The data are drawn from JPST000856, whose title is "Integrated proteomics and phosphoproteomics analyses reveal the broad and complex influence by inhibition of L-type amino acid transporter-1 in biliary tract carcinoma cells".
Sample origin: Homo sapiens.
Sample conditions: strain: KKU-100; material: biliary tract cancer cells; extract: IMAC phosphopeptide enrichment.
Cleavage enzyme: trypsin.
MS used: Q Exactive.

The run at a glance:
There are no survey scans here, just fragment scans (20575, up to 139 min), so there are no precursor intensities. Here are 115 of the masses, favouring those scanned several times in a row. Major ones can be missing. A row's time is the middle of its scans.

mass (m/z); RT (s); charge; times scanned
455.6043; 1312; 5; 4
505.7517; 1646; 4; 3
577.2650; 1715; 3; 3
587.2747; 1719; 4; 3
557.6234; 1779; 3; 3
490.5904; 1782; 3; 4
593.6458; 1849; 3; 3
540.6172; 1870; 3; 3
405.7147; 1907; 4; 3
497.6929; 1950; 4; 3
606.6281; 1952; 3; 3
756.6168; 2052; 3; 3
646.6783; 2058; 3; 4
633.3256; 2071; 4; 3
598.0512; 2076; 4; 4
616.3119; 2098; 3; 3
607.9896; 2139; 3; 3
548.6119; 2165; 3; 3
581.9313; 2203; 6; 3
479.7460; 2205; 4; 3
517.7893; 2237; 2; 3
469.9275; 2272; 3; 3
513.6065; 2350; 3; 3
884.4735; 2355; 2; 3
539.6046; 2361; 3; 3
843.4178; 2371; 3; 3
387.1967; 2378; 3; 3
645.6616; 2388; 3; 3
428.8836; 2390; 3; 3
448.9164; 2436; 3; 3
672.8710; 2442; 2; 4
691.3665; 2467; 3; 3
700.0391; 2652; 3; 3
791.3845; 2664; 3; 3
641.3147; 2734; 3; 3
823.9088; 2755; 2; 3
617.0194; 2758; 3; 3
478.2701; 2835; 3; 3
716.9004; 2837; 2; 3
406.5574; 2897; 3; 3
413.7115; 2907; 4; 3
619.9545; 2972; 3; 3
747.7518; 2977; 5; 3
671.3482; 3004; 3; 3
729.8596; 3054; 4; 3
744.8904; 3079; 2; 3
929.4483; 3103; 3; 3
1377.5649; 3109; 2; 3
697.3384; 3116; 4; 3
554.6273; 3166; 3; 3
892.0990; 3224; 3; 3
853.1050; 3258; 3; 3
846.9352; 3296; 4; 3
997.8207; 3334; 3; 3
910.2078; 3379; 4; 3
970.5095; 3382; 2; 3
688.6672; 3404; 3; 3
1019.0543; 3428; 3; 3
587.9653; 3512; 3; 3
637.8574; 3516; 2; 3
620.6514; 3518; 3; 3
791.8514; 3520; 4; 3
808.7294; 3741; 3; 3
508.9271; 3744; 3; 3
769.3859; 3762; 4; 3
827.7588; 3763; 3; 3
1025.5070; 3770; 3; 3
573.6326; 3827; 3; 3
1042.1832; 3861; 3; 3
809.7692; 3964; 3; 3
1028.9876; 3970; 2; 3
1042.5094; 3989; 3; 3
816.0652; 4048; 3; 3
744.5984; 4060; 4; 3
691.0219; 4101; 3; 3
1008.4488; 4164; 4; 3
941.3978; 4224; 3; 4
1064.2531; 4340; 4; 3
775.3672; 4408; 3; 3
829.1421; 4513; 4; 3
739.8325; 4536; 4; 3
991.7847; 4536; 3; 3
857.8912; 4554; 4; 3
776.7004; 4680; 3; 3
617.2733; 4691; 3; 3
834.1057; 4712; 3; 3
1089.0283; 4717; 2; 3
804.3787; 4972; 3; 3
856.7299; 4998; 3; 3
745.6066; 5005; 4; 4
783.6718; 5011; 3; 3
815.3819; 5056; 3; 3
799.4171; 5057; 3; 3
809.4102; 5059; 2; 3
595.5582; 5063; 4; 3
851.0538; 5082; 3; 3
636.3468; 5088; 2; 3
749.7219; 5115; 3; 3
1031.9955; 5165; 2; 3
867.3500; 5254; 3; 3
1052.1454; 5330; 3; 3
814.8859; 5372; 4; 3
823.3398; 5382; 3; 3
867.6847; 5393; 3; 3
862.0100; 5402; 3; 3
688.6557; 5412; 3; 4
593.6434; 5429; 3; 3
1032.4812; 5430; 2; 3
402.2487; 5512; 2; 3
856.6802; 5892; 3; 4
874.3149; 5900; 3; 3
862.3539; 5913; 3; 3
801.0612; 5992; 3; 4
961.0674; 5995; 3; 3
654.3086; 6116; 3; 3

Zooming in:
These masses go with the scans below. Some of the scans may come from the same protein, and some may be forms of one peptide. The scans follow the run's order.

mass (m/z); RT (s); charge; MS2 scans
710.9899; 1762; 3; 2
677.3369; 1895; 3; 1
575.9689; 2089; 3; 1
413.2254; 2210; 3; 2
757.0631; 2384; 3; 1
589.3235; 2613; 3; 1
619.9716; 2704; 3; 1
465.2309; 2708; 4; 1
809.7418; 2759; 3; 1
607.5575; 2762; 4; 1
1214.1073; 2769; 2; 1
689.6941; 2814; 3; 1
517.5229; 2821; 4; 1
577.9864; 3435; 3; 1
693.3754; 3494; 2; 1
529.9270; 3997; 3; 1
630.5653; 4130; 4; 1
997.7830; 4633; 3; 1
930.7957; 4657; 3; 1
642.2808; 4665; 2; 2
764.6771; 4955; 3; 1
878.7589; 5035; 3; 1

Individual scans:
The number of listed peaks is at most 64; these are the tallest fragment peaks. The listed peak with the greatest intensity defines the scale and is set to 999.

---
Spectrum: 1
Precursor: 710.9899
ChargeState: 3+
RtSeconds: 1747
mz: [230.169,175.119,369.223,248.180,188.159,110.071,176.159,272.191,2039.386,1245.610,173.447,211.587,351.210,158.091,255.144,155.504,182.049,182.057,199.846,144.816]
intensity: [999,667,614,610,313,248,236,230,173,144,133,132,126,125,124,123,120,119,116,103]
Peak annotations: no assignments
Sequence: no peptide assigned

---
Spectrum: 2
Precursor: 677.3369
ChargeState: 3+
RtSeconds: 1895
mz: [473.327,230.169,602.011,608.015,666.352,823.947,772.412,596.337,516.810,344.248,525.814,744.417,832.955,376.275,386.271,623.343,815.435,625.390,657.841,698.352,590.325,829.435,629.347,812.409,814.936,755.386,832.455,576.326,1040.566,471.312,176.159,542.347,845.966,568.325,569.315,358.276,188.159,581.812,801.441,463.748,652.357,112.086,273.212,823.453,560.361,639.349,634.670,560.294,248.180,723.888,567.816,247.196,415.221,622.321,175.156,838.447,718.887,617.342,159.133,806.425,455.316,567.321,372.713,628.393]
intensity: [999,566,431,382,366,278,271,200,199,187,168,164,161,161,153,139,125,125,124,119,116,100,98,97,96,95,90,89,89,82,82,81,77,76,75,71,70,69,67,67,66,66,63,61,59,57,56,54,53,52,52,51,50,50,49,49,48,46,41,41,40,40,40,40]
Peak annotations: 376.275 (y1+), 473.327 (y2+), 386.271 (b1+), 622.321 (b9++), 455.316 (y2-H2O+), 542.347 (y3-H3PO4+), 560.294 (y7-H2O++), 772.412 (b5-CH4SO+), 829.435 (b6-CH4SO+), 358.276 (a1+), 112.086 (R-NH3 immonium), 230.169 (intact tag)
Sequence: (+229.16)-RM(+15.99)SSEGPPRM(+15.99)S(+79.97)PK(+229.16)
Confidence in the match: 0.45
Close rivals: (+229.16)-RM(+15.99)S(+79.97)SEGPPRM(+15.99)SPK(+229.16), 0.25; (+229.16)-RM(+15.99)SS(+79.97)EGPPRM(+15.99)SPK(+229.16), 0.20
Same sequence; the site is what is uncertain.
Source protein: Ataxin-2 (ATXN2, Q99700)

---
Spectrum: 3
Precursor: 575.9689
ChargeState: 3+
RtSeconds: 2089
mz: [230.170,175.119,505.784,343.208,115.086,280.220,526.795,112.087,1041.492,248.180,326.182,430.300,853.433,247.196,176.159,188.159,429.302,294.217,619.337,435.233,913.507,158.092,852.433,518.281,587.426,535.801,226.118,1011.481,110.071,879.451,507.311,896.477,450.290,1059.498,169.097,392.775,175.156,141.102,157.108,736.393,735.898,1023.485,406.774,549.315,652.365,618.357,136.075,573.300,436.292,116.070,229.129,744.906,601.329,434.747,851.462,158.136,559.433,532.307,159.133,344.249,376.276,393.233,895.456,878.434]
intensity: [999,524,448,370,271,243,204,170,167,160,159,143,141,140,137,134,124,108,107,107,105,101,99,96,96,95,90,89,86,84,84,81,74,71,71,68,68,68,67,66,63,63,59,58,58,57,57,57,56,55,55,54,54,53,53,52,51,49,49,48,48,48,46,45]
Peak annotations: 175.119 (y1+), 343.208 (y3+), 573.300 (y5+), 587.426 (b1+), 294.217 (b1++), 406.774 (b3++), 450.290 (b4++), 157.108 (y1-H2O+), 158.092 (y1-NH3+), 229.129 (y2-NH3+), 326.182 (y3-NH3+), 1041.492 (y10-H3PO4+), 559.433 (a1+), 112.087 (R-NH3 immonium), 230.170 (intact tag)
Sequence: (+229.16)-K(+229.16)PQSSS(+79.97)TEPAR
Confidence in the match: 0.55
Close rivals: (+229.16)-K(+229.16)PQSS(+79.97)STEPAR, 0.40
Same sequence; the site is what is uncertain.
Source protein: Hepatoma-derived growth factor-related protein 2 (HDGFL2, Q7Z4V5)

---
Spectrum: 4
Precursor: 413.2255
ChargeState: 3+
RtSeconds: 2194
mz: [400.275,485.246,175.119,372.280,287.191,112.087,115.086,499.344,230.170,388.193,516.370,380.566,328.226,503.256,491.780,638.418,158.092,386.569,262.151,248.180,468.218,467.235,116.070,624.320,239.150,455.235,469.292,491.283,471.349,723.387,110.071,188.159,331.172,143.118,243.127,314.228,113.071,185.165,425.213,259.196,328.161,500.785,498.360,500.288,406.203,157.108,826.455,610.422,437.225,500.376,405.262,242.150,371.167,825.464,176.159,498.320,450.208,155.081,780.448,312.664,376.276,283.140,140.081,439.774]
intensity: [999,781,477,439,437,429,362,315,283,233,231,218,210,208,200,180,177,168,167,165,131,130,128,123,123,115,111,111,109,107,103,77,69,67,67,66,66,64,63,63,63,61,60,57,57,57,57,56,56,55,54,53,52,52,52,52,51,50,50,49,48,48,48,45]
Peak annotations: 175.119 (y1+), 262.151 (y2+), 287.191 (b1+), 400.275 (b2+), 499.344 (b3+), 328.226 (b4++), 405.262 (b6++), 157.108 (y1-H2O+), 158.092 (y1-NH3+), 331.172 (y3-H3PO4+), 388.193 (y4-H3PO4+), 485.246 (y5-H3PO4+), 243.127 (y5-H3PO4++), 467.235 (y8-H2O++), 638.418 (b4-NH3+), 439.774 (b7-H3PO4++), 259.196 (a1+), 372.280 (a2+), 471.349 (a3+), 380.566 (precursor-H3PO4+++), 155.081 (int(PG)), 112.087 (R-NH3 immonium), 230.170 (intact tag)
Sequence: (+229.16)-GLVRPGS(+79.97)SR
Confidence in the match: 0.95
Source protein: YLP motif-containing protein 1 (YLPM1, P49750)

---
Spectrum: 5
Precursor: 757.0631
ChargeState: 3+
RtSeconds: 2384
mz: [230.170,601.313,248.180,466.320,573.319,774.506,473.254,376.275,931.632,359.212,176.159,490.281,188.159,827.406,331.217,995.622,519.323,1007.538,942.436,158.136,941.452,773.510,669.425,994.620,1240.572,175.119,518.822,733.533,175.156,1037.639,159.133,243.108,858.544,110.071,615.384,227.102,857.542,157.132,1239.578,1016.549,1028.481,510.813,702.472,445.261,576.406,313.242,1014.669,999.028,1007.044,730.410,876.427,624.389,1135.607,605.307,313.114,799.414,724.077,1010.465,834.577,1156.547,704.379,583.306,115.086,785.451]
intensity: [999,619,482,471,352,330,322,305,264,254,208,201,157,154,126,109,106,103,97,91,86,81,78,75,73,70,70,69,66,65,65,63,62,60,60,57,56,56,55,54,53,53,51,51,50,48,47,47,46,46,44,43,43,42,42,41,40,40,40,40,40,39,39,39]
Peak annotations: no assignments
Sequence: unknown

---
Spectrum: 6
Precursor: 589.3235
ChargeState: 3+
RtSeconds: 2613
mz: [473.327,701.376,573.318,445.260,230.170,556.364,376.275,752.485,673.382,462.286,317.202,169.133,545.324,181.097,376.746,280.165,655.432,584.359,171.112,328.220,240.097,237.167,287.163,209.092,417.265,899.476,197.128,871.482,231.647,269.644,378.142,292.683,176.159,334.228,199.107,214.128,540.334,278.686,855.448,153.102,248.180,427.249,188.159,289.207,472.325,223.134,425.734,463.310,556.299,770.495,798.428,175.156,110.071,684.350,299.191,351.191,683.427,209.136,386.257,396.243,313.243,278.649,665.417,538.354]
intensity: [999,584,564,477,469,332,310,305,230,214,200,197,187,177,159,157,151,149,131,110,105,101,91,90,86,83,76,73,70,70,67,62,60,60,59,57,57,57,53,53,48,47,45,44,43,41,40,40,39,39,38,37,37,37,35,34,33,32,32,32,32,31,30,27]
Peak annotations: 287.163 (y5++), 798.428 (y8+), 855.448 (y9+), 445.260 (b3+), 573.318 (b5+), 556.299 (y5-NH3+), 278.649 (y5-NH3++), 427.249 (b3-H2O+), 417.265 (a3+), 545.324 (a5+), 230.170 (intact tag)
Sequence: (+229.16)-GSAGAPGIAGAPGFPGPR
Confidence in the match: 0.55
Source protein: Collagen alpha-1(II) chain (COL2A1, P02458), if the peptide is right

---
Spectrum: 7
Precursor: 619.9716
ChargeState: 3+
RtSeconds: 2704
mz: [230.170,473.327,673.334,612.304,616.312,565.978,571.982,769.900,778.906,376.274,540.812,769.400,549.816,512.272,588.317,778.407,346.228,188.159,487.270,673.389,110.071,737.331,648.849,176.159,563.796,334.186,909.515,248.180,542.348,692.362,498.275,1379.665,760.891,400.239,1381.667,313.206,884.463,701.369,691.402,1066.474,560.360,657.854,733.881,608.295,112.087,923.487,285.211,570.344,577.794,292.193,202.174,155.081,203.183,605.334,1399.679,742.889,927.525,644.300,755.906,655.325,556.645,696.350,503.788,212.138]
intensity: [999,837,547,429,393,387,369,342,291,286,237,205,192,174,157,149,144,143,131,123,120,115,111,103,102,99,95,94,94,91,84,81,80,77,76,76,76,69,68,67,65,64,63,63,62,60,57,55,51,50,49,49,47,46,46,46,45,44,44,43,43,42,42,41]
Peak annotations: 376.274 (y1+), 473.327 (y2+), 737.331 (b5+), 542.348 (y3-H3PO4+), 673.389 (y4-H3PO4+), 540.812 (y8-H3PO4++), 605.334 (y9-H3PO4++), 648.849 (y10-H3PO4++), 692.362 (y11-H3PO4++), 400.239 (b2-CH4SO+), 487.270 (b3-CH4SO+), 616.312 (b4-CH4SO+), 673.334 (b5-CH4SO+), 644.300 (b10-H3PO4++), 112.087 (R-NH3 immonium), 230.170 (intact tag)
Sequence: (+229.16)-M(+15.99)SSEGPPRMS(+79.97)PK(+229.16)
Confidence in the match: 0.55
Close rivals: (+229.16)-M(+15.99)S(+79.97)SEGPPRMSPK(+229.16), 0.30; (+229.16)-M(+15.99)SS(+79.97)EGPPRMSPK(+229.16), 0.15
Same sequence; the site is what is uncertain.
Source protein: Ataxin-2 (ATXN2, Q99700)

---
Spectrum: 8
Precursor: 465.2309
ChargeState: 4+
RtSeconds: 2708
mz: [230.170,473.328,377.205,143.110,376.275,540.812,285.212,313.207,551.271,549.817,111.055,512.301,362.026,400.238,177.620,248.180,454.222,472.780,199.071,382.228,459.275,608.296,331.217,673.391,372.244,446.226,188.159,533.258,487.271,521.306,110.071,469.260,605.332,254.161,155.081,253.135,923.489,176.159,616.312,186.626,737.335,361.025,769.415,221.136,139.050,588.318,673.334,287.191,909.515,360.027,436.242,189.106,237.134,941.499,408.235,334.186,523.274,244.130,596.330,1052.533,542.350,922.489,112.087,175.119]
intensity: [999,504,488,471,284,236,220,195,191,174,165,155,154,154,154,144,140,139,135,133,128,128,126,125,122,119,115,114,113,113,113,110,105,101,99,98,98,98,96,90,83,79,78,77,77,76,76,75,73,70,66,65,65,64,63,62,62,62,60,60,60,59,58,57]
Peak annotations: 376.275 (y1+), 473.328 (y2+), 377.205 (b1+), 551.271 (b3+), 737.335 (b5+), 542.350 (y3-H3PO4+), 673.391 (y4-H3PO4+), 512.301 (y7-H3PO4++), 540.812 (y8-H3PO4++), 605.332 (y9-H3PO4++), 400.238 (b2-CH4SO+), 446.226 (b2-H2O+), 487.271 (b3-CH4SO+), 533.258 (b3-H2O+), 616.312 (b4-CH4SO+), 673.334 (b5-CH4SO+), 436.242 (a2+), 523.274 (a3+), 408.235 (int(GPPR)), 112.087 (R-NH3 immonium), 230.170 (intact tag)
Sequence: (+229.16)-M(+15.99)SSEGPPRMS(+79.97)PK(+229.16)
Confidence in the match: 0.99
Source protein: Ataxin-2 (ATXN2, Q99700)

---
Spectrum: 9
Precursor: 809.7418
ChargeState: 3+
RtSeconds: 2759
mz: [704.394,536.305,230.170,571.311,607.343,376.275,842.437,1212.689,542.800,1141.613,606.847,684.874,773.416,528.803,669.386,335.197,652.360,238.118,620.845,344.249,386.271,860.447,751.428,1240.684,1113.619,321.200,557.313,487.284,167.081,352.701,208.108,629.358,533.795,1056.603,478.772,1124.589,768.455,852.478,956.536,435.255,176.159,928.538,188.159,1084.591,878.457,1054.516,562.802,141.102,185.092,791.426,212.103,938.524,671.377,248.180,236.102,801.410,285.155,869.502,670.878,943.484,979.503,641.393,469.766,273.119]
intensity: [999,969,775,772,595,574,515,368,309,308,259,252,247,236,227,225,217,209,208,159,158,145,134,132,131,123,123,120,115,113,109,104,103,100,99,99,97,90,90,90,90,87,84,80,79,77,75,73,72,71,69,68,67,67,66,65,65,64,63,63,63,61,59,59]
Peak annotations: 376.275 (y1+), 536.305 (y2+), 607.343 (y3+), 704.394 (y4+), 352.701 (y4++), 791.426 (y5+), 878.457 (y6+), 386.271 (b1+), 669.386 (b4+), 335.197 (b4++), 768.455 (b5+), 869.502 (b6+), 435.255 (b6++), 956.536 (b7+), 478.772 (b7++), 1084.591 (b8+), 542.800 (b8++), 1141.613 (b9+), 571.311 (b9++), 1240.684 (b10+), 620.845 (b10++), 684.874 (b11++), 773.416 (y5-H2O+), 860.447 (y6-H2O+), 652.360 (b4-NH3+), 751.428 (b5-NH3+), 852.478 (b6-NH3+), 938.524 (b7-H2O+), 469.766 (b7-H2O++), 533.795 (b8-H2O++), 1124.589 (b9-NH3+), 562.802 (b9-NH3++), 641.393 (a4+), 928.538 (a7+), 1056.603 (a8+), 1113.619 (a9+), 1212.689 (a10+), 167.081 (int(SP-H2O)), 185.092 (int(SP)), 273.119 (int(SQG)), 285.155 (int(QGV)), 230.170 (intact tag)
Sequence: (+229.16)-RGPEVTSQGVQT(+79.97)SSPAC(+57.02)K(+229.16)
Confidence in the match: 0.55
Close rivals: (+229.16)-RGPEVTSQGVQTS(+79.97)SPAC(+57.02)K(+229.16), 0.25; (+229.16)-RGPEVTSQGVQTSS(+79.97)PAC(+57.02)K(+229.16), 0.15
Same sequence; the site is what is uncertain.
Source protein: Ataxin-2 (ATXN2, Q99700)

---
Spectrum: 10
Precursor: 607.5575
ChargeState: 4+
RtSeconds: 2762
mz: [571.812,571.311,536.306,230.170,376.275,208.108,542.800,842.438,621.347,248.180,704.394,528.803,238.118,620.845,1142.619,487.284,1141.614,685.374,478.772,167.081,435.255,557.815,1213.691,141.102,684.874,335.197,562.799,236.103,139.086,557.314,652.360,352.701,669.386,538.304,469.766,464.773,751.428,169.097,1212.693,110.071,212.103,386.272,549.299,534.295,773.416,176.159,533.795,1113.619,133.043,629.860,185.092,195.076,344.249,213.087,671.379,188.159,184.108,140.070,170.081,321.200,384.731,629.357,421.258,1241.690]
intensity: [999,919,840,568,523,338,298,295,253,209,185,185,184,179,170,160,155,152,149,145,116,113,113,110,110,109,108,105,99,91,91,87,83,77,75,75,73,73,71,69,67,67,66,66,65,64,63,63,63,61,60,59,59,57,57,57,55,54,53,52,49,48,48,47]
Peak annotations: 376.275 (y1+), 536.306 (y2+), 704.394 (y4+), 352.701 (y4++), 386.272 (b1+), 669.386 (b4+), 335.197 (b4++), 384.731 (b5++), 435.255 (b6++), 478.772 (b7++), 542.800 (b8++), 1141.614 (b9+), 571.311 (b9++), 620.845 (b10++), 684.874 (b11++), 773.416 (y5-H3PO4+), 652.360 (b4-NH3+), 751.428 (b5-NH3+), 469.766 (b7-H2O++), 533.795 (b8-H2O++), 562.799 (b9-NH3++), 1113.619 (a9+), 141.102 (int(PA-CO)), 169.097 (int(PA)), 133.043 (C(cam) immonium), 230.170 (intact tag), 534.295 (b8-H2O++ iso1), 571.812 (b9++ iso1), 621.347 (b10++ iso1), 685.374 (b11++ iso1), 1142.619 (b9+ iso1)
Sequence: (+229.16)-RGPEVTSQGVQTSS(+79.97)PAC(+57.02)K(+229.16)
Confidence in the match: 0.80
Close rivals: (+229.16)-RGPEVTSQGVQTS(+79.97)SPAC(+57.02)K(+229.16), 0.10; (+229.16)-RGPEVTSQGVQT(+79.97)SSPAC(+57.02)K(+229.16), 0.05
Same sequence; the site is what is uncertain.
Source protein: Ataxin-2 (ATXN2, Q99700)

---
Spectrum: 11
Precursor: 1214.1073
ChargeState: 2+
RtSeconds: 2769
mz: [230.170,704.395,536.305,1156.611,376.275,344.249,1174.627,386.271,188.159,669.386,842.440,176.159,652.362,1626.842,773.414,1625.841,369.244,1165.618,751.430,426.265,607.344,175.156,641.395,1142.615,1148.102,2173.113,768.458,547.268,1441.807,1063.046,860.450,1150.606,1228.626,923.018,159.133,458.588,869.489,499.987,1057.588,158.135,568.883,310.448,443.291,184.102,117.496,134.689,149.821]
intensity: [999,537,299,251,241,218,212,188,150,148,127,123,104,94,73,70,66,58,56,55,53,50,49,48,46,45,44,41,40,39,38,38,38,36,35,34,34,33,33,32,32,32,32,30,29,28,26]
Peak annotations: 376.275 (y1+), 536.305 (y2+), 607.344 (y3+), 704.395 (y4+), 386.271 (b1+), 443.291 (b2+), 669.386 (b4+), 768.458 (b5+), 773.414 (y5-H3PO4+), 860.450 (y6-H3PO4+), 426.265 (b2-NH3+), 652.362 (b4-NH3+), 751.430 (b5-NH3+), 1625.841 (b14-H3PO4+), 641.395 (a4+), 230.170 (intact tag), 1626.842 (b14-H3PO4+ iso1)
Sequence: (+229.16)-RGPEVTSQGVQTSS(+79.97)PAC(+57.02)K(+229.16)
Confidence in the match: 0.95
Source protein: Ataxin-2 (ATXN2, Q99700)

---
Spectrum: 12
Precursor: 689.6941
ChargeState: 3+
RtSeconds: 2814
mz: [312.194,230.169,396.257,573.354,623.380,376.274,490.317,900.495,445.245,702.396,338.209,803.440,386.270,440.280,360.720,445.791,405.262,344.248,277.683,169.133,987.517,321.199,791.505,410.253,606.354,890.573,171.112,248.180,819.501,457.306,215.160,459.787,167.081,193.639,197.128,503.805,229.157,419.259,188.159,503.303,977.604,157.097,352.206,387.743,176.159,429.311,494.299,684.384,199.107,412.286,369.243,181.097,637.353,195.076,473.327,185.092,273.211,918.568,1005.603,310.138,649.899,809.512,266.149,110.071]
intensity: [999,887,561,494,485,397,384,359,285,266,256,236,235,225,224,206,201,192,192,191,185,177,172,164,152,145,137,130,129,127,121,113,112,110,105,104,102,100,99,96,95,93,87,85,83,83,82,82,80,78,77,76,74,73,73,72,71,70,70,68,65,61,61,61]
Peak annotations: 376.274 (y1+), 490.317 (y2+), 637.353 (y3+), 386.270 (b1+), 193.639 (b1++), 457.306 (b2+), 229.157 (b2++), 277.683 (b3++), 573.354 (y3-CH4SO+), 702.396 (y4-CH4SO+), 803.440 (y5-CH4SO+), 900.495 (y6-CH4SO+), 440.280 (b2-NH3+), 623.380 (b4-H3PO4+), 312.194 (b4-H3PO4++), 360.720 (b5-H3PO4++), 819.501 (b6-H3PO4+), 410.253 (b6-H3PO4++), 918.568 (b7-H3PO4+), 459.787 (b7-H3PO4++), 1005.603 (b8-H3PO4+), 503.303 (b8-H3PO4++), 429.311 (a2+), 230.169 (intact tag), 503.805 (b8-H3PO4++ iso1)
Sequence: (+229.16)-RAPS(+79.97)PVVSPTEM(+15.99)NK(+229.16)
Confidence in the match: 0.99
Source protein: SH3 and multiple ankyrin repeat domains protein 2 (SHANK2, Q9UPX8)

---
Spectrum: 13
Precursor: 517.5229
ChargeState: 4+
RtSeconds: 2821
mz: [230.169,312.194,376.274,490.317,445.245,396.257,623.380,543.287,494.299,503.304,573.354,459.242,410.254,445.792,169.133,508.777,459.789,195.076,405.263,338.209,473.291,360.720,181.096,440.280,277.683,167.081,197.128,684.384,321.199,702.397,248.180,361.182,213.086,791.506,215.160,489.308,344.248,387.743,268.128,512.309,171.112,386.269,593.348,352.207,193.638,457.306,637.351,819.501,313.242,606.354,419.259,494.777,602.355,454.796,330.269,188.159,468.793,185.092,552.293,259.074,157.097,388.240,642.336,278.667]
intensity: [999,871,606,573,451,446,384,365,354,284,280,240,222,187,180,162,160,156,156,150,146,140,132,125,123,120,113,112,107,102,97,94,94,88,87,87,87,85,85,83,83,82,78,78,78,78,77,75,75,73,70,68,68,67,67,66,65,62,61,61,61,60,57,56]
Same neutral mass as scan 12, in a different charge state and at about the same time. The peaks in common include scan 12's b1+, b1++, b2+, b3++, y1+, y2+ and y3+.
Peak annotations: 376.274 (y1+), 490.317 (y2+), 637.351 (y3+), 386.269 (b1+), 193.638 (b1++), 457.306 (b2+), 277.683 (b3++), 361.182 (b4++), 459.242 (b6++), 508.777 (b7++), 552.293 (b8++), 473.291 (y2-NH3+), 573.354 (y3-CH4SO+), 702.397 (y4-CH4SO+), 440.280 (b2-NH3+), 623.380 (b4-H3PO4+), 312.194 (b4-H3PO4++), 360.720 (b5-H3PO4++), 819.501 (b6-H3PO4+), 410.254 (b6-H3PO4++), 459.789 (b7-H3PO4++), 503.304 (b8-H3PO4++), 543.287 (b8-H2O++), 602.355 (b10-H3PO4++), 642.336 (b10-H2O++), 157.097 (int(SP-CO)), 167.081 (int(SP-H2O)), 169.133 (int(PV-CO)), 185.092 (int(SP)), 197.128 (int(PV)), 230.169 (intact tag)
Sequence: (+229.16)-RAPS(+79.97)PVVSPTEM(+15.99)NK(+229.16)
Confidence in the match: 0.99
Source protein: SH3 and multiple ankyrin repeat domains protein 2 (SHANK2, Q9UPX8)

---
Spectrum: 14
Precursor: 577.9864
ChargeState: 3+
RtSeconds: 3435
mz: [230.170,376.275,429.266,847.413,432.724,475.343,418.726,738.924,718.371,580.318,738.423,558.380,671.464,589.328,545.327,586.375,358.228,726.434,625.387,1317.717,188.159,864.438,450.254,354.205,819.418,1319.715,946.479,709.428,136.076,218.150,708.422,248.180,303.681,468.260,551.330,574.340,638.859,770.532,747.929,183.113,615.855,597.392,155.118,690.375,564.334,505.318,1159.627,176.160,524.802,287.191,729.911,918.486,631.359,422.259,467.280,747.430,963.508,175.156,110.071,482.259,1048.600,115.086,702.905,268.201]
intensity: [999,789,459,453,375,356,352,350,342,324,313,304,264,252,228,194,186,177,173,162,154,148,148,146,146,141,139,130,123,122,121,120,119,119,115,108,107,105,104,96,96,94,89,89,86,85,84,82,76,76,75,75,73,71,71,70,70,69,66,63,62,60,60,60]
Peak annotations: 376.275 (y1+), 475.343 (y2+), 287.191 (b1+), 450.254 (b2+), 303.681 (b3++), 864.438 (b5+), 432.724 (b5++), 963.508 (b6+), 482.259 (b6++), 558.380 (y3-H3PO4+), 671.464 (y4-H3PO4+), 770.532 (y5-H3PO4+), 589.328 (b3-NH3+), 718.371 (b4-NH3+), 847.413 (b5-NH3+), 946.479 (b6-NH3+), 1159.627 (b8-H3PO4+), 580.318 (b8-H3PO4++), 422.259 (a2+), 545.327 (precursor-H3PO4+++), 136.076 (Y immonium), 230.170 (intact tag)
Sequence: (+229.16)-GYREEVLT(+79.97)VK(+229.16)
Confidence in the match: 0.99
Source protein: Granulocyte-macrophage colony-stimulating factor receptor subunit alpha (CSF2RA, P15509)

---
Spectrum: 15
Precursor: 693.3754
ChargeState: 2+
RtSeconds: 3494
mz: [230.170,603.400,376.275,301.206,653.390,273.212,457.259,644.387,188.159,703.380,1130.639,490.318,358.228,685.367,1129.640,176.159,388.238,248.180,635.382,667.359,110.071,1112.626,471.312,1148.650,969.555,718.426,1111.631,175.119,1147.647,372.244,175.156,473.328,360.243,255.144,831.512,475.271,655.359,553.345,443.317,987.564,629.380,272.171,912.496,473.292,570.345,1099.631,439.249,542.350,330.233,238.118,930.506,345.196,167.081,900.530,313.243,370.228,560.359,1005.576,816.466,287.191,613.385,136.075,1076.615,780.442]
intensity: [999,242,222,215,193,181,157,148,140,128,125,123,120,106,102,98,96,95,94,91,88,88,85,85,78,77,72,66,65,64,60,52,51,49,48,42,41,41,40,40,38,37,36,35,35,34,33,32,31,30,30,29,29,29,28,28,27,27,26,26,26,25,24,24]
Peak annotations: 376.275 (y1+), 490.318 (y2+), 603.400 (y3+), 718.426 (y4+), 831.512 (y5+), 301.206 (b1+), 388.238 (b2+), 473.292 (y2-NH3+), 900.530 (y6-H3PO4+), 987.564 (y7-H3PO4+), 370.228 (b2-H2O+), 457.259 (b3-H3PO4+), 570.345 (b4-H3PO4+), 685.367 (b5-H3PO4+), 912.496 (b7-H3PO4+), 273.212 (a1+), 360.243 (a2+), 644.387 (precursor-H3PO4++), 230.170 (intact tag)
Sequence: (+229.16)-ASS(+79.97)LDLNK(+229.16)
Confidence in the match: 0.98
Source protein: RalBP1-associated Eps domain-containing protein 2 (REPS2, Q8NFH8)

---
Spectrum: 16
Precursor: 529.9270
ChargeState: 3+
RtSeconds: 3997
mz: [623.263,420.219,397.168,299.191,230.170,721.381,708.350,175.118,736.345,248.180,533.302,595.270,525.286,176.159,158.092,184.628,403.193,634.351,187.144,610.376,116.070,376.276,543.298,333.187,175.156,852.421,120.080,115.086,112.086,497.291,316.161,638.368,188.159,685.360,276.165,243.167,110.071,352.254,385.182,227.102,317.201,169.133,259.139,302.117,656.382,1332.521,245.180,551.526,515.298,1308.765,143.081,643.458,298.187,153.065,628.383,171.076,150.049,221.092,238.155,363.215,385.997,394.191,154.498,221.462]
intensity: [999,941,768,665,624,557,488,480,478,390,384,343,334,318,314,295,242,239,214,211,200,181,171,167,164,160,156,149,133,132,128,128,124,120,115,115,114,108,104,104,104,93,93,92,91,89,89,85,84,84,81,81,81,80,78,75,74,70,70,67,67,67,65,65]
Peak annotations: 175.118 (y1+), 276.165 (y2+), 333.187 (y3+), 420.219 (y4+), 533.302 (y5+), 634.351 (y6+), 721.381 (y7+), 852.421 (y8+), 397.168 (b1+), 623.263 (b3+), 736.345 (b4+), 158.092 (y1-NH3+), 259.139 (y2-NH3+), 316.161 (y3-NH3+), 403.193 (y4-NH3+), 515.298 (y5-H2O+), 525.286 (b3-H3PO4+), 638.368 (b4-H3PO4+), 595.270 (a3+), 708.350 (a4+), 227.102 (int(PE)), 112.086 (R-NH3 immonium), 230.170 (intact tag)
Sequence: (+229.16)-S(+79.97)PEIMSTISGTR
Confidence in the match: 0.99
Source protein: SH3 and multiple ankyrin repeat domains protein 2 (SHANK2, Q9UPX8)

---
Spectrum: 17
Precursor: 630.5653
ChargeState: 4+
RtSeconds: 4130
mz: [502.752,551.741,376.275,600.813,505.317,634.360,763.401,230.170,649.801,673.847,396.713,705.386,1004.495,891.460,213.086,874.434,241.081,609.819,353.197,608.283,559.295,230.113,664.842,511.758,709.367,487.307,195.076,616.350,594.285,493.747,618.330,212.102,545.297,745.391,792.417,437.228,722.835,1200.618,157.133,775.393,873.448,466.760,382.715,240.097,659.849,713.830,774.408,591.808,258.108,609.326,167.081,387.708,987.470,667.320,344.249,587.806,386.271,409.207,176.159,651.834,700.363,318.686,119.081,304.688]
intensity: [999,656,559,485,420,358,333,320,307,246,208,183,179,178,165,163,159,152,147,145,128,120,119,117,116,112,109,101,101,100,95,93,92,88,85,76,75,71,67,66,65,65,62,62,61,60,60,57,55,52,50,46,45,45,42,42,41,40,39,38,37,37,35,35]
Peak annotations: 376.275 (y1+), 505.317 (y2+), 634.360 (y3+), 763.401 (y4+), 891.460 (y5+), 386.271 (b1+), 318.686 (b3++), 551.741 (b7++), 608.283 (b8++), 722.835 (b10++), 487.307 (y2-H2O+), 616.350 (y3-H2O+), 745.391 (y4-H2O+), 873.448 (y5-H2O+), 874.434 (y5-NH3+), 437.228 (y5-H2O++), 705.386 (b4-H3PO4+), 353.197 (b4-H3PO4++), 792.417 (b5-H3PO4+), 396.713 (b5-H3PO4++), 1004.495 (b7-H3PO4+), 502.752 (b7-H3PO4++), 559.295 (b8-H3PO4++), 609.819 (b9-H3PO4++), 649.801 (b9-H2O++), 673.847 (b10-H3PO4++), 713.830 (b10-H2O++), 709.367 (b11-H3PO4++), 212.102 (int(TQ-H2O)), 213.086 (int(PD)), 230.113 (int(TQ)), 240.097 (int(QE-H2O)), 258.108 (int(QE)), 230.170 (intact tag)
Sequence: (+229.16)-RSYS(+79.97)SPDITQAIQEEEK(+229.16)
Confidence in the match: 0.80
Close rivals: (+229.16)-RSYSS(+79.97)PDITQAIQEEEK(+229.16), 0.15
Same sequence; the site is what is uncertain.
Source protein: Ubiquitin carboxyl-terminal hydrolase 8 (USP8, P40818)

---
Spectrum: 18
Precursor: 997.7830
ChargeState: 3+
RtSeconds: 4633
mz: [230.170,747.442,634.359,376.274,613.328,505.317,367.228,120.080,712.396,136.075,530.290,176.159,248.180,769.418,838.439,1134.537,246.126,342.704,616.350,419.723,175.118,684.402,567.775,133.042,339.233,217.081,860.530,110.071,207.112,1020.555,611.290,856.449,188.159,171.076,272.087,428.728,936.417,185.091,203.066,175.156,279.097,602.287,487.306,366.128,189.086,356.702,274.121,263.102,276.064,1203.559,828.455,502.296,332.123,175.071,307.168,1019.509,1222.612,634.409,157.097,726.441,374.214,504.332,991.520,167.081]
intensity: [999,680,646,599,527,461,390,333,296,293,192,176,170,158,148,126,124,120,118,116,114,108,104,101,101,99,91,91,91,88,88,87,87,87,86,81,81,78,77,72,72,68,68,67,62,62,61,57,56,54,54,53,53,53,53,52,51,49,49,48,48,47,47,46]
Peak annotations: 376.274 (y1+), 505.317 (y2+), 634.359 (y3+), 747.442 (y4+), 860.530 (y5+), 1020.555 (y6+), 1222.612 (y8+), 367.228 (b1+), 530.290 (b2+), 487.306 (y2-H2O+), 616.350 (y3-H2O+), 613.328 (b3-H3PO4+), 307.168 (b3-H3PO4++), 712.396 (b4-H3PO4+), 356.702 (b4-H3PO4++), 769.418 (b5-H3PO4+), 856.449 (b6-H3PO4+), 936.417 (b6-H2O+), 428.728 (b6-H3PO4++), 1019.509 (b7-H3PO4+), 1134.537 (b8-H3PO4+), 567.775 (b8-H3PO4++), 611.290 (b9-H3PO4++), 339.233 (a1+), 502.296 (a2+), 157.097 (int(VG)), 171.076 (int(TS-H2O)), 175.071 (int(SS)), 189.086 (int(TS)), 203.066 (int(DS)), 217.081 (int(DT)), 246.126 (int(C(+57.02)I-CO)), 263.102 (int(FD)), 274.121 (int(C(+57.02)I)), 276.064 (int(DC(+57.02))), 279.097 (int(YD)), 366.128 (int(SYD)), 110.071 (H immonium), 120.080 (F immonium), 133.042 (C(cam) immonium), 136.075 (Y immonium), 230.170 (intact tag)
Sequence: (+229.16)-HYT(+79.97)VGSYDSFDTSSDC(+57.02)IIEEK(+229.16)
Confidence in the match: 0.98
Source protein: SH3 and multiple ankyrin repeat domains protein 2 (SHANK2, Q9UPX8)

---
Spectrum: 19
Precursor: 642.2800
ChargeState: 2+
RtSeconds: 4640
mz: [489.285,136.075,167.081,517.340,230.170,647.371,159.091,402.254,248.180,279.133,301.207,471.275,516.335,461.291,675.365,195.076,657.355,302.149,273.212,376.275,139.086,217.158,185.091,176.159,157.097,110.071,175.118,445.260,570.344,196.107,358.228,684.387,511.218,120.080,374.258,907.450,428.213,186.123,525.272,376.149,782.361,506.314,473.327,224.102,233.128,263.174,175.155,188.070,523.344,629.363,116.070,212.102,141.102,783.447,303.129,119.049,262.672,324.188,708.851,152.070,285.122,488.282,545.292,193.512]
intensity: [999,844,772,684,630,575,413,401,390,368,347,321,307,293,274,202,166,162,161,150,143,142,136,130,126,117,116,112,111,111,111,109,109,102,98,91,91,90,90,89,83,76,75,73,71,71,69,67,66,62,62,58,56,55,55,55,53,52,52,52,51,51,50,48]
Peak annotations: 279.133 (y2+), 301.207 (b1+), 402.254 (b2+), 489.285 (b3+), 675.365 (b4+), 511.218 (y4-H3PO4+), 471.275 (b3-H2O+), 657.355 (b4-H2O+), 907.450 (b6-H3PO4+), 273.212 (a1+), 374.258 (a2+), 461.291 (a3+), 647.371 (a4+), 136.075 (Y immonium), 159.091 (W immonium), 230.170 (intact tag)
Sequence: (+229.16)-ATSWYS(+79.97)PY
Confidence in the match: 0.98
Source protein: Polyadenylate-binding protein 2 (PABPN1, Q86U42) (or a close relative)

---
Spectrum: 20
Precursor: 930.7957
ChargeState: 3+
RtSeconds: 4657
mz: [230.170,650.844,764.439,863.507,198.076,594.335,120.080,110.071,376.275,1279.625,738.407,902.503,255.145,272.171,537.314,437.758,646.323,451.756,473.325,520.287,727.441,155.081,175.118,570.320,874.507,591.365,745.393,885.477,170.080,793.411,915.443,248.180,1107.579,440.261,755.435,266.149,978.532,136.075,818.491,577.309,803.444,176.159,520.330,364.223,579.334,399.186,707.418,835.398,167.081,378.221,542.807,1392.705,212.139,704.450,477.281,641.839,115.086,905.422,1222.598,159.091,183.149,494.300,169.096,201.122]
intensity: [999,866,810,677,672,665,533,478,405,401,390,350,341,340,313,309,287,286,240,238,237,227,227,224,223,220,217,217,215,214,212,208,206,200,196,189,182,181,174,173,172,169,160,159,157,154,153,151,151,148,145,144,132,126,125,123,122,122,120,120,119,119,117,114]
Peak annotations: 175.118 (y1+), 272.171 (y2+), 440.261 (y4+), 537.314 (y5+), 594.335 (y6+), 707.418 (y7+), 764.439 (y8+), 863.507 (y9+), 978.532 (y10+), 1107.579 (y11+), 1222.598 (y12+), 1279.625 (y13+), 1392.705 (y14+), 755.435 (b5+), 378.221 (b5++), 902.503 (b6+), 451.756 (b6++), 255.145 (y2-NH3+), 520.287 (y5-NH3+), 577.309 (y6-NH3+), 570.320 (b3-NH3+), 738.407 (b5-NH3+), 885.477 (b6-NH3+), 542.807 (b8-H3PO4++), 650.844 (b10-H3PO4++), 793.411 (b13-H3PO4++), 915.443 (b15-H3PO4++), 727.441 (a5+), 874.507 (a6+), 155.081 (int(GP)), 169.096 (int(PA)), 266.149 (int(PPA)), 120.080 (F immonium), 230.170 (intact tag)
Sequence: (+229.16)-RNSPAFLS(+79.97)TDLGDEDVGLGPPAPR
Confidence in the match: 0.95
Close rivals: (+229.16)-RNSPAFLST(+79.97)DLGDEDVGLGPPAPR, 0.05
Same sequence; the site is what is uncertain.
Source protein: SH3 and multiple ankyrin repeat domains protein 2 (SHANK2, Q9UPX8)

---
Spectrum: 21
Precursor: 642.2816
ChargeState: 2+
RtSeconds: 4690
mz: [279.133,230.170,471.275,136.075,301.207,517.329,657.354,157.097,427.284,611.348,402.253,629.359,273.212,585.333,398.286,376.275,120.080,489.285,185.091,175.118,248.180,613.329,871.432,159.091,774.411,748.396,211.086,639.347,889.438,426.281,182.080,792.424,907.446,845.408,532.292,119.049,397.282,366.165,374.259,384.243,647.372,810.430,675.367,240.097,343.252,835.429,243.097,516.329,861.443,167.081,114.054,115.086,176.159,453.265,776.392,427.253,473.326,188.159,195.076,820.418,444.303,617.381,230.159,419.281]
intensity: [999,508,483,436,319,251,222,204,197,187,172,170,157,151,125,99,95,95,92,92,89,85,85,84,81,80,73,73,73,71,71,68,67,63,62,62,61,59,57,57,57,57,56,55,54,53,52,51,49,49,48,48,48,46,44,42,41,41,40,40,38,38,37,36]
Same precursor as scan 19. The peaks in common include scan 19's b1+, b2+, b3+, b4+ and y2+.
Peak annotations: 182.080 (y1+), 279.133 (y2+), 301.207 (b1+), 402.253 (b2+), 489.285 (b3+), 675.367 (b4+), 384.243 (b2-H2O+), 471.275 (b3-H2O+), 657.354 (b4-H2O+), 820.418 (b5-H2O+), 907.446 (b6-H3PO4+), 273.212 (a1+), 374.259 (a2+), 647.372 (a4+), 136.075 (Y immonium), 159.091 (W immonium), 230.170 (intact tag)
Sequence: (+229.16)-ATSWYS(+79.97)PY
Confidence in the match: 0.98
Source protein: Polyadenylate-binding protein 2 (PABPN1, Q86U42) (or a close relative)

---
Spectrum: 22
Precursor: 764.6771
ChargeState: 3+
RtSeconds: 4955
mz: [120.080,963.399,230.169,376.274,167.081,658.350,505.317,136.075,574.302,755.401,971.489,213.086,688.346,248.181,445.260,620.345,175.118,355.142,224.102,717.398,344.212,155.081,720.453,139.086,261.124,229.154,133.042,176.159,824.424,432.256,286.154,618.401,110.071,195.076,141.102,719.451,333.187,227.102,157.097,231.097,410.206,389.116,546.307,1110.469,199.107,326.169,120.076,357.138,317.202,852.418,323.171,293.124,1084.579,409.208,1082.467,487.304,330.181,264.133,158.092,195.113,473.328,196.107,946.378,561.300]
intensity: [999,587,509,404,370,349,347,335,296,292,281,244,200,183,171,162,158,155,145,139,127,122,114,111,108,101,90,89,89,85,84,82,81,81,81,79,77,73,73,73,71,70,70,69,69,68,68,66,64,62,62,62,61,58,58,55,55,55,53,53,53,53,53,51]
Peak annotations: 175.118 (y1+), 333.187 (y3+), 432.256 (y4+), 561.300 (y5+), 658.350 (y6+), 755.401 (y7+), 344.212 (b1+), 445.260 (b2+), 574.302 (b3+), 688.346 (b4+), 963.399 (b6+), 1110.469 (b7+), 158.092 (y1-NH3+), 824.424 (y8-H3PO4+), 971.489 (y9-H3PO4+), 1084.579 (y10-H3PO4+), 946.378 (b6-NH3+), 546.307 (a3+), 1082.467 (a7+), 195.113 (int(PP)), 199.107 (int(PE-CO)), 213.086 (int(TE-H2O)), 227.102 (int(PE)), 231.097 (int(TE)), 326.169 (int(PEV)), 120.080 (F immonium), 133.042 (C(cam) immonium), 230.169 (intact tag)
Sequence: (+229.16)-NTENC(+57.02)DFLFS(+79.97)PPEVTGR
Confidence in the match: 0.99
Source protein: Transforming acidic coiled-coil-containing protein 3 (TACC3, Q9Y6A5)

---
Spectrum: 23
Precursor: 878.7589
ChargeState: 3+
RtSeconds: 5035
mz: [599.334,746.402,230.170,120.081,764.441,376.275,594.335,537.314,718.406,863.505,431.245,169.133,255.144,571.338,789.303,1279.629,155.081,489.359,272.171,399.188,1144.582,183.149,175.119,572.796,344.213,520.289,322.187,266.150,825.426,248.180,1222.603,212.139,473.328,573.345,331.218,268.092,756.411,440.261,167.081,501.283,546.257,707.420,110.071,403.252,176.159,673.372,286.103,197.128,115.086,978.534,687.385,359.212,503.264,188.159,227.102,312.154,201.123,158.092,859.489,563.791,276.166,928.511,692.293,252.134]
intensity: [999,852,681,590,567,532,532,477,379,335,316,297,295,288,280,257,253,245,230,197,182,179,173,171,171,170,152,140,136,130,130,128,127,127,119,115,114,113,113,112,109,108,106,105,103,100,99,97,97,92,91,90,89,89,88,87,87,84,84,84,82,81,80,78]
Against scan 20, this peptide measures about 156.11 Da lighter. Recurring here: scan 20's y5+, y6+, y7+, y8+, y9+, y10+, y12+ and y13+. Shifted by that mass: scan 20's b5+ to 599.334 (b4+ here), b6+ to 746.402 (b5+ here).
Peak annotations: 175.119 (y1+), 272.171 (y2+), 440.261 (y4+), 537.314 (y5+), 594.335 (y6+), 707.420 (y7+), 764.441 (y8+), 863.505 (y9+), 978.534 (y10+), 1222.603 (y12+), 1279.629 (y13+), 344.213 (b1+), 431.245 (b2+), 599.334 (b4+), 746.402 (b5+), 859.489 (b6+), 158.092 (y1-NH3+), 255.144 (y2-NH3+), 520.289 (y5-NH3+), 928.511 (b7-H3PO4+), 1144.582 (b9-H3PO4+), 403.252 (a2+), 571.338 (a4+), 718.406 (a5+), 155.081 (int(GP)), 252.134 (int(GPP)), 266.150 (int(PPA)), 120.081 (F immonium), 230.170 (intact tag)
Sequence: (+229.16)-NSPAFLS(+79.97)TDLGDEDVGLGPPAPR
Confidence in the match: 0.80
Close rivals: (+229.16)-NSPAFLST(+79.97)DLGDEDVGLGPPAPR, 0.20
Same sequence; the site is what is uncertain.
Source protein: SH3 and multiple ankyrin repeat domains protein 2 (SHANK2, Q9UPX8)

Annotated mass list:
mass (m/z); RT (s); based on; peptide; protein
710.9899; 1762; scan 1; not assigned; -
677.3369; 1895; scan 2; (+229.16)-RM(+15.99)SSEGPPRM(+15.99)S(+79.97)PK(+229.16) (site uncertain); ATXN2
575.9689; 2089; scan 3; (+229.16)-K(+229.16)PQSSS(+79.97)TEPAR (site uncertain); HDGFL2
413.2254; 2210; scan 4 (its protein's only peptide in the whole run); (+229.16)-GLVRPGS(+79.97)SR; YLPM1 (rests on one peptide)
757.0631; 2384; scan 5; not assigned; -
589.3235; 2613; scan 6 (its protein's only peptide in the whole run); (+229.16)-GSAGAPGIAGAPGFPGPR (uncertain); COL2A1, if the peptide is right (rests on one peptide)
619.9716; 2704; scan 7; (+229.16)-M(+15.99)SSEGPPRMS(+79.97)PK(+229.16) (site uncertain); ATXN2
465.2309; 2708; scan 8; (+229.16)-M(+15.99)SSEGPPRMS(+79.97)PK(+229.16); ATXN2
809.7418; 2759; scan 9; (+229.16)-RGPEVTSQGVQT(+79.97)SSPAC(+57.02)K(+229.16) (site uncertain); ATXN2
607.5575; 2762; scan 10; (+229.16)-RGPEVTSQGVQTSS(+79.97)PAC(+57.02)K(+229.16) (site uncertain); ATXN2
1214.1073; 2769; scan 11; (+229.16)-RGPEVTSQGVQTSS(+79.97)PAC(+57.02)K(+229.16); ATXN2
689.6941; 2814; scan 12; (+229.16)-RAPS(+79.97)PVVSPTEM(+15.99)NK(+229.16); SHANK2
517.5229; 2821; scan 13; (+229.16)-RAPS(+79.97)PVVSPTEM(+15.99)NK(+229.16); SHANK2
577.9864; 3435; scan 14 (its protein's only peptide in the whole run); (+229.16)-GYREEVLT(+79.97)VK(+229.16); CSF2RA (rests on one peptide)
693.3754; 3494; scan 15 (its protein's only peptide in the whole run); (+229.16)-ASS(+79.97)LDLNK(+229.16); REPS2 (rests on one peptide)
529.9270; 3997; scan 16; (+229.16)-S(+79.97)PEIMSTISGTR; SHANK2
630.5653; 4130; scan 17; (+229.16)-RSYS(+79.97)SPDITQAIQEEEK(+229.16) (site uncertain); USP8
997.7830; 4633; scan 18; (+229.16)-HYT(+79.97)VGSYDSFDTSSDC(+57.02)IIEEK(+229.16); SHANK2
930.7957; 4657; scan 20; (+229.16)-RNSPAFLS(+79.97)TDLGDEDVGLGPPAPR (site uncertain); SHANK2
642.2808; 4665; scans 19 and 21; (+229.16)-ATSWYS(+79.97)PY; PABPN1 (or a close relative)
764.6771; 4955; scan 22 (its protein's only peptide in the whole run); (+229.16)-NTENC(+57.02)DFLFS(+79.97)PPEVTGR; TACC3 (rests on one peptide)
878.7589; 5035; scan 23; (+229.16)-NSPAFLS(+79.97)TDLGDEDVGLGPPAPR (site uncertain); SHANK2

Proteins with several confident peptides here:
- Scans 2, 7, 8, 9, 10 and 11: 3 peptides of Ataxin-2 (ATXN2, Q99700). These scans cover residues 614-626 and 876-893 of its 1313 residues.
- Scans 12, 13, 16, 18, 20 and 23: 5 peptides of SH3 and multiple ankyrin repeat domains protein 2 (SHANK2, Q9UPX8). These scans cover residues 605-625, 1097-1120, 1661-1672 and 1706-1719 of its 1849 residues.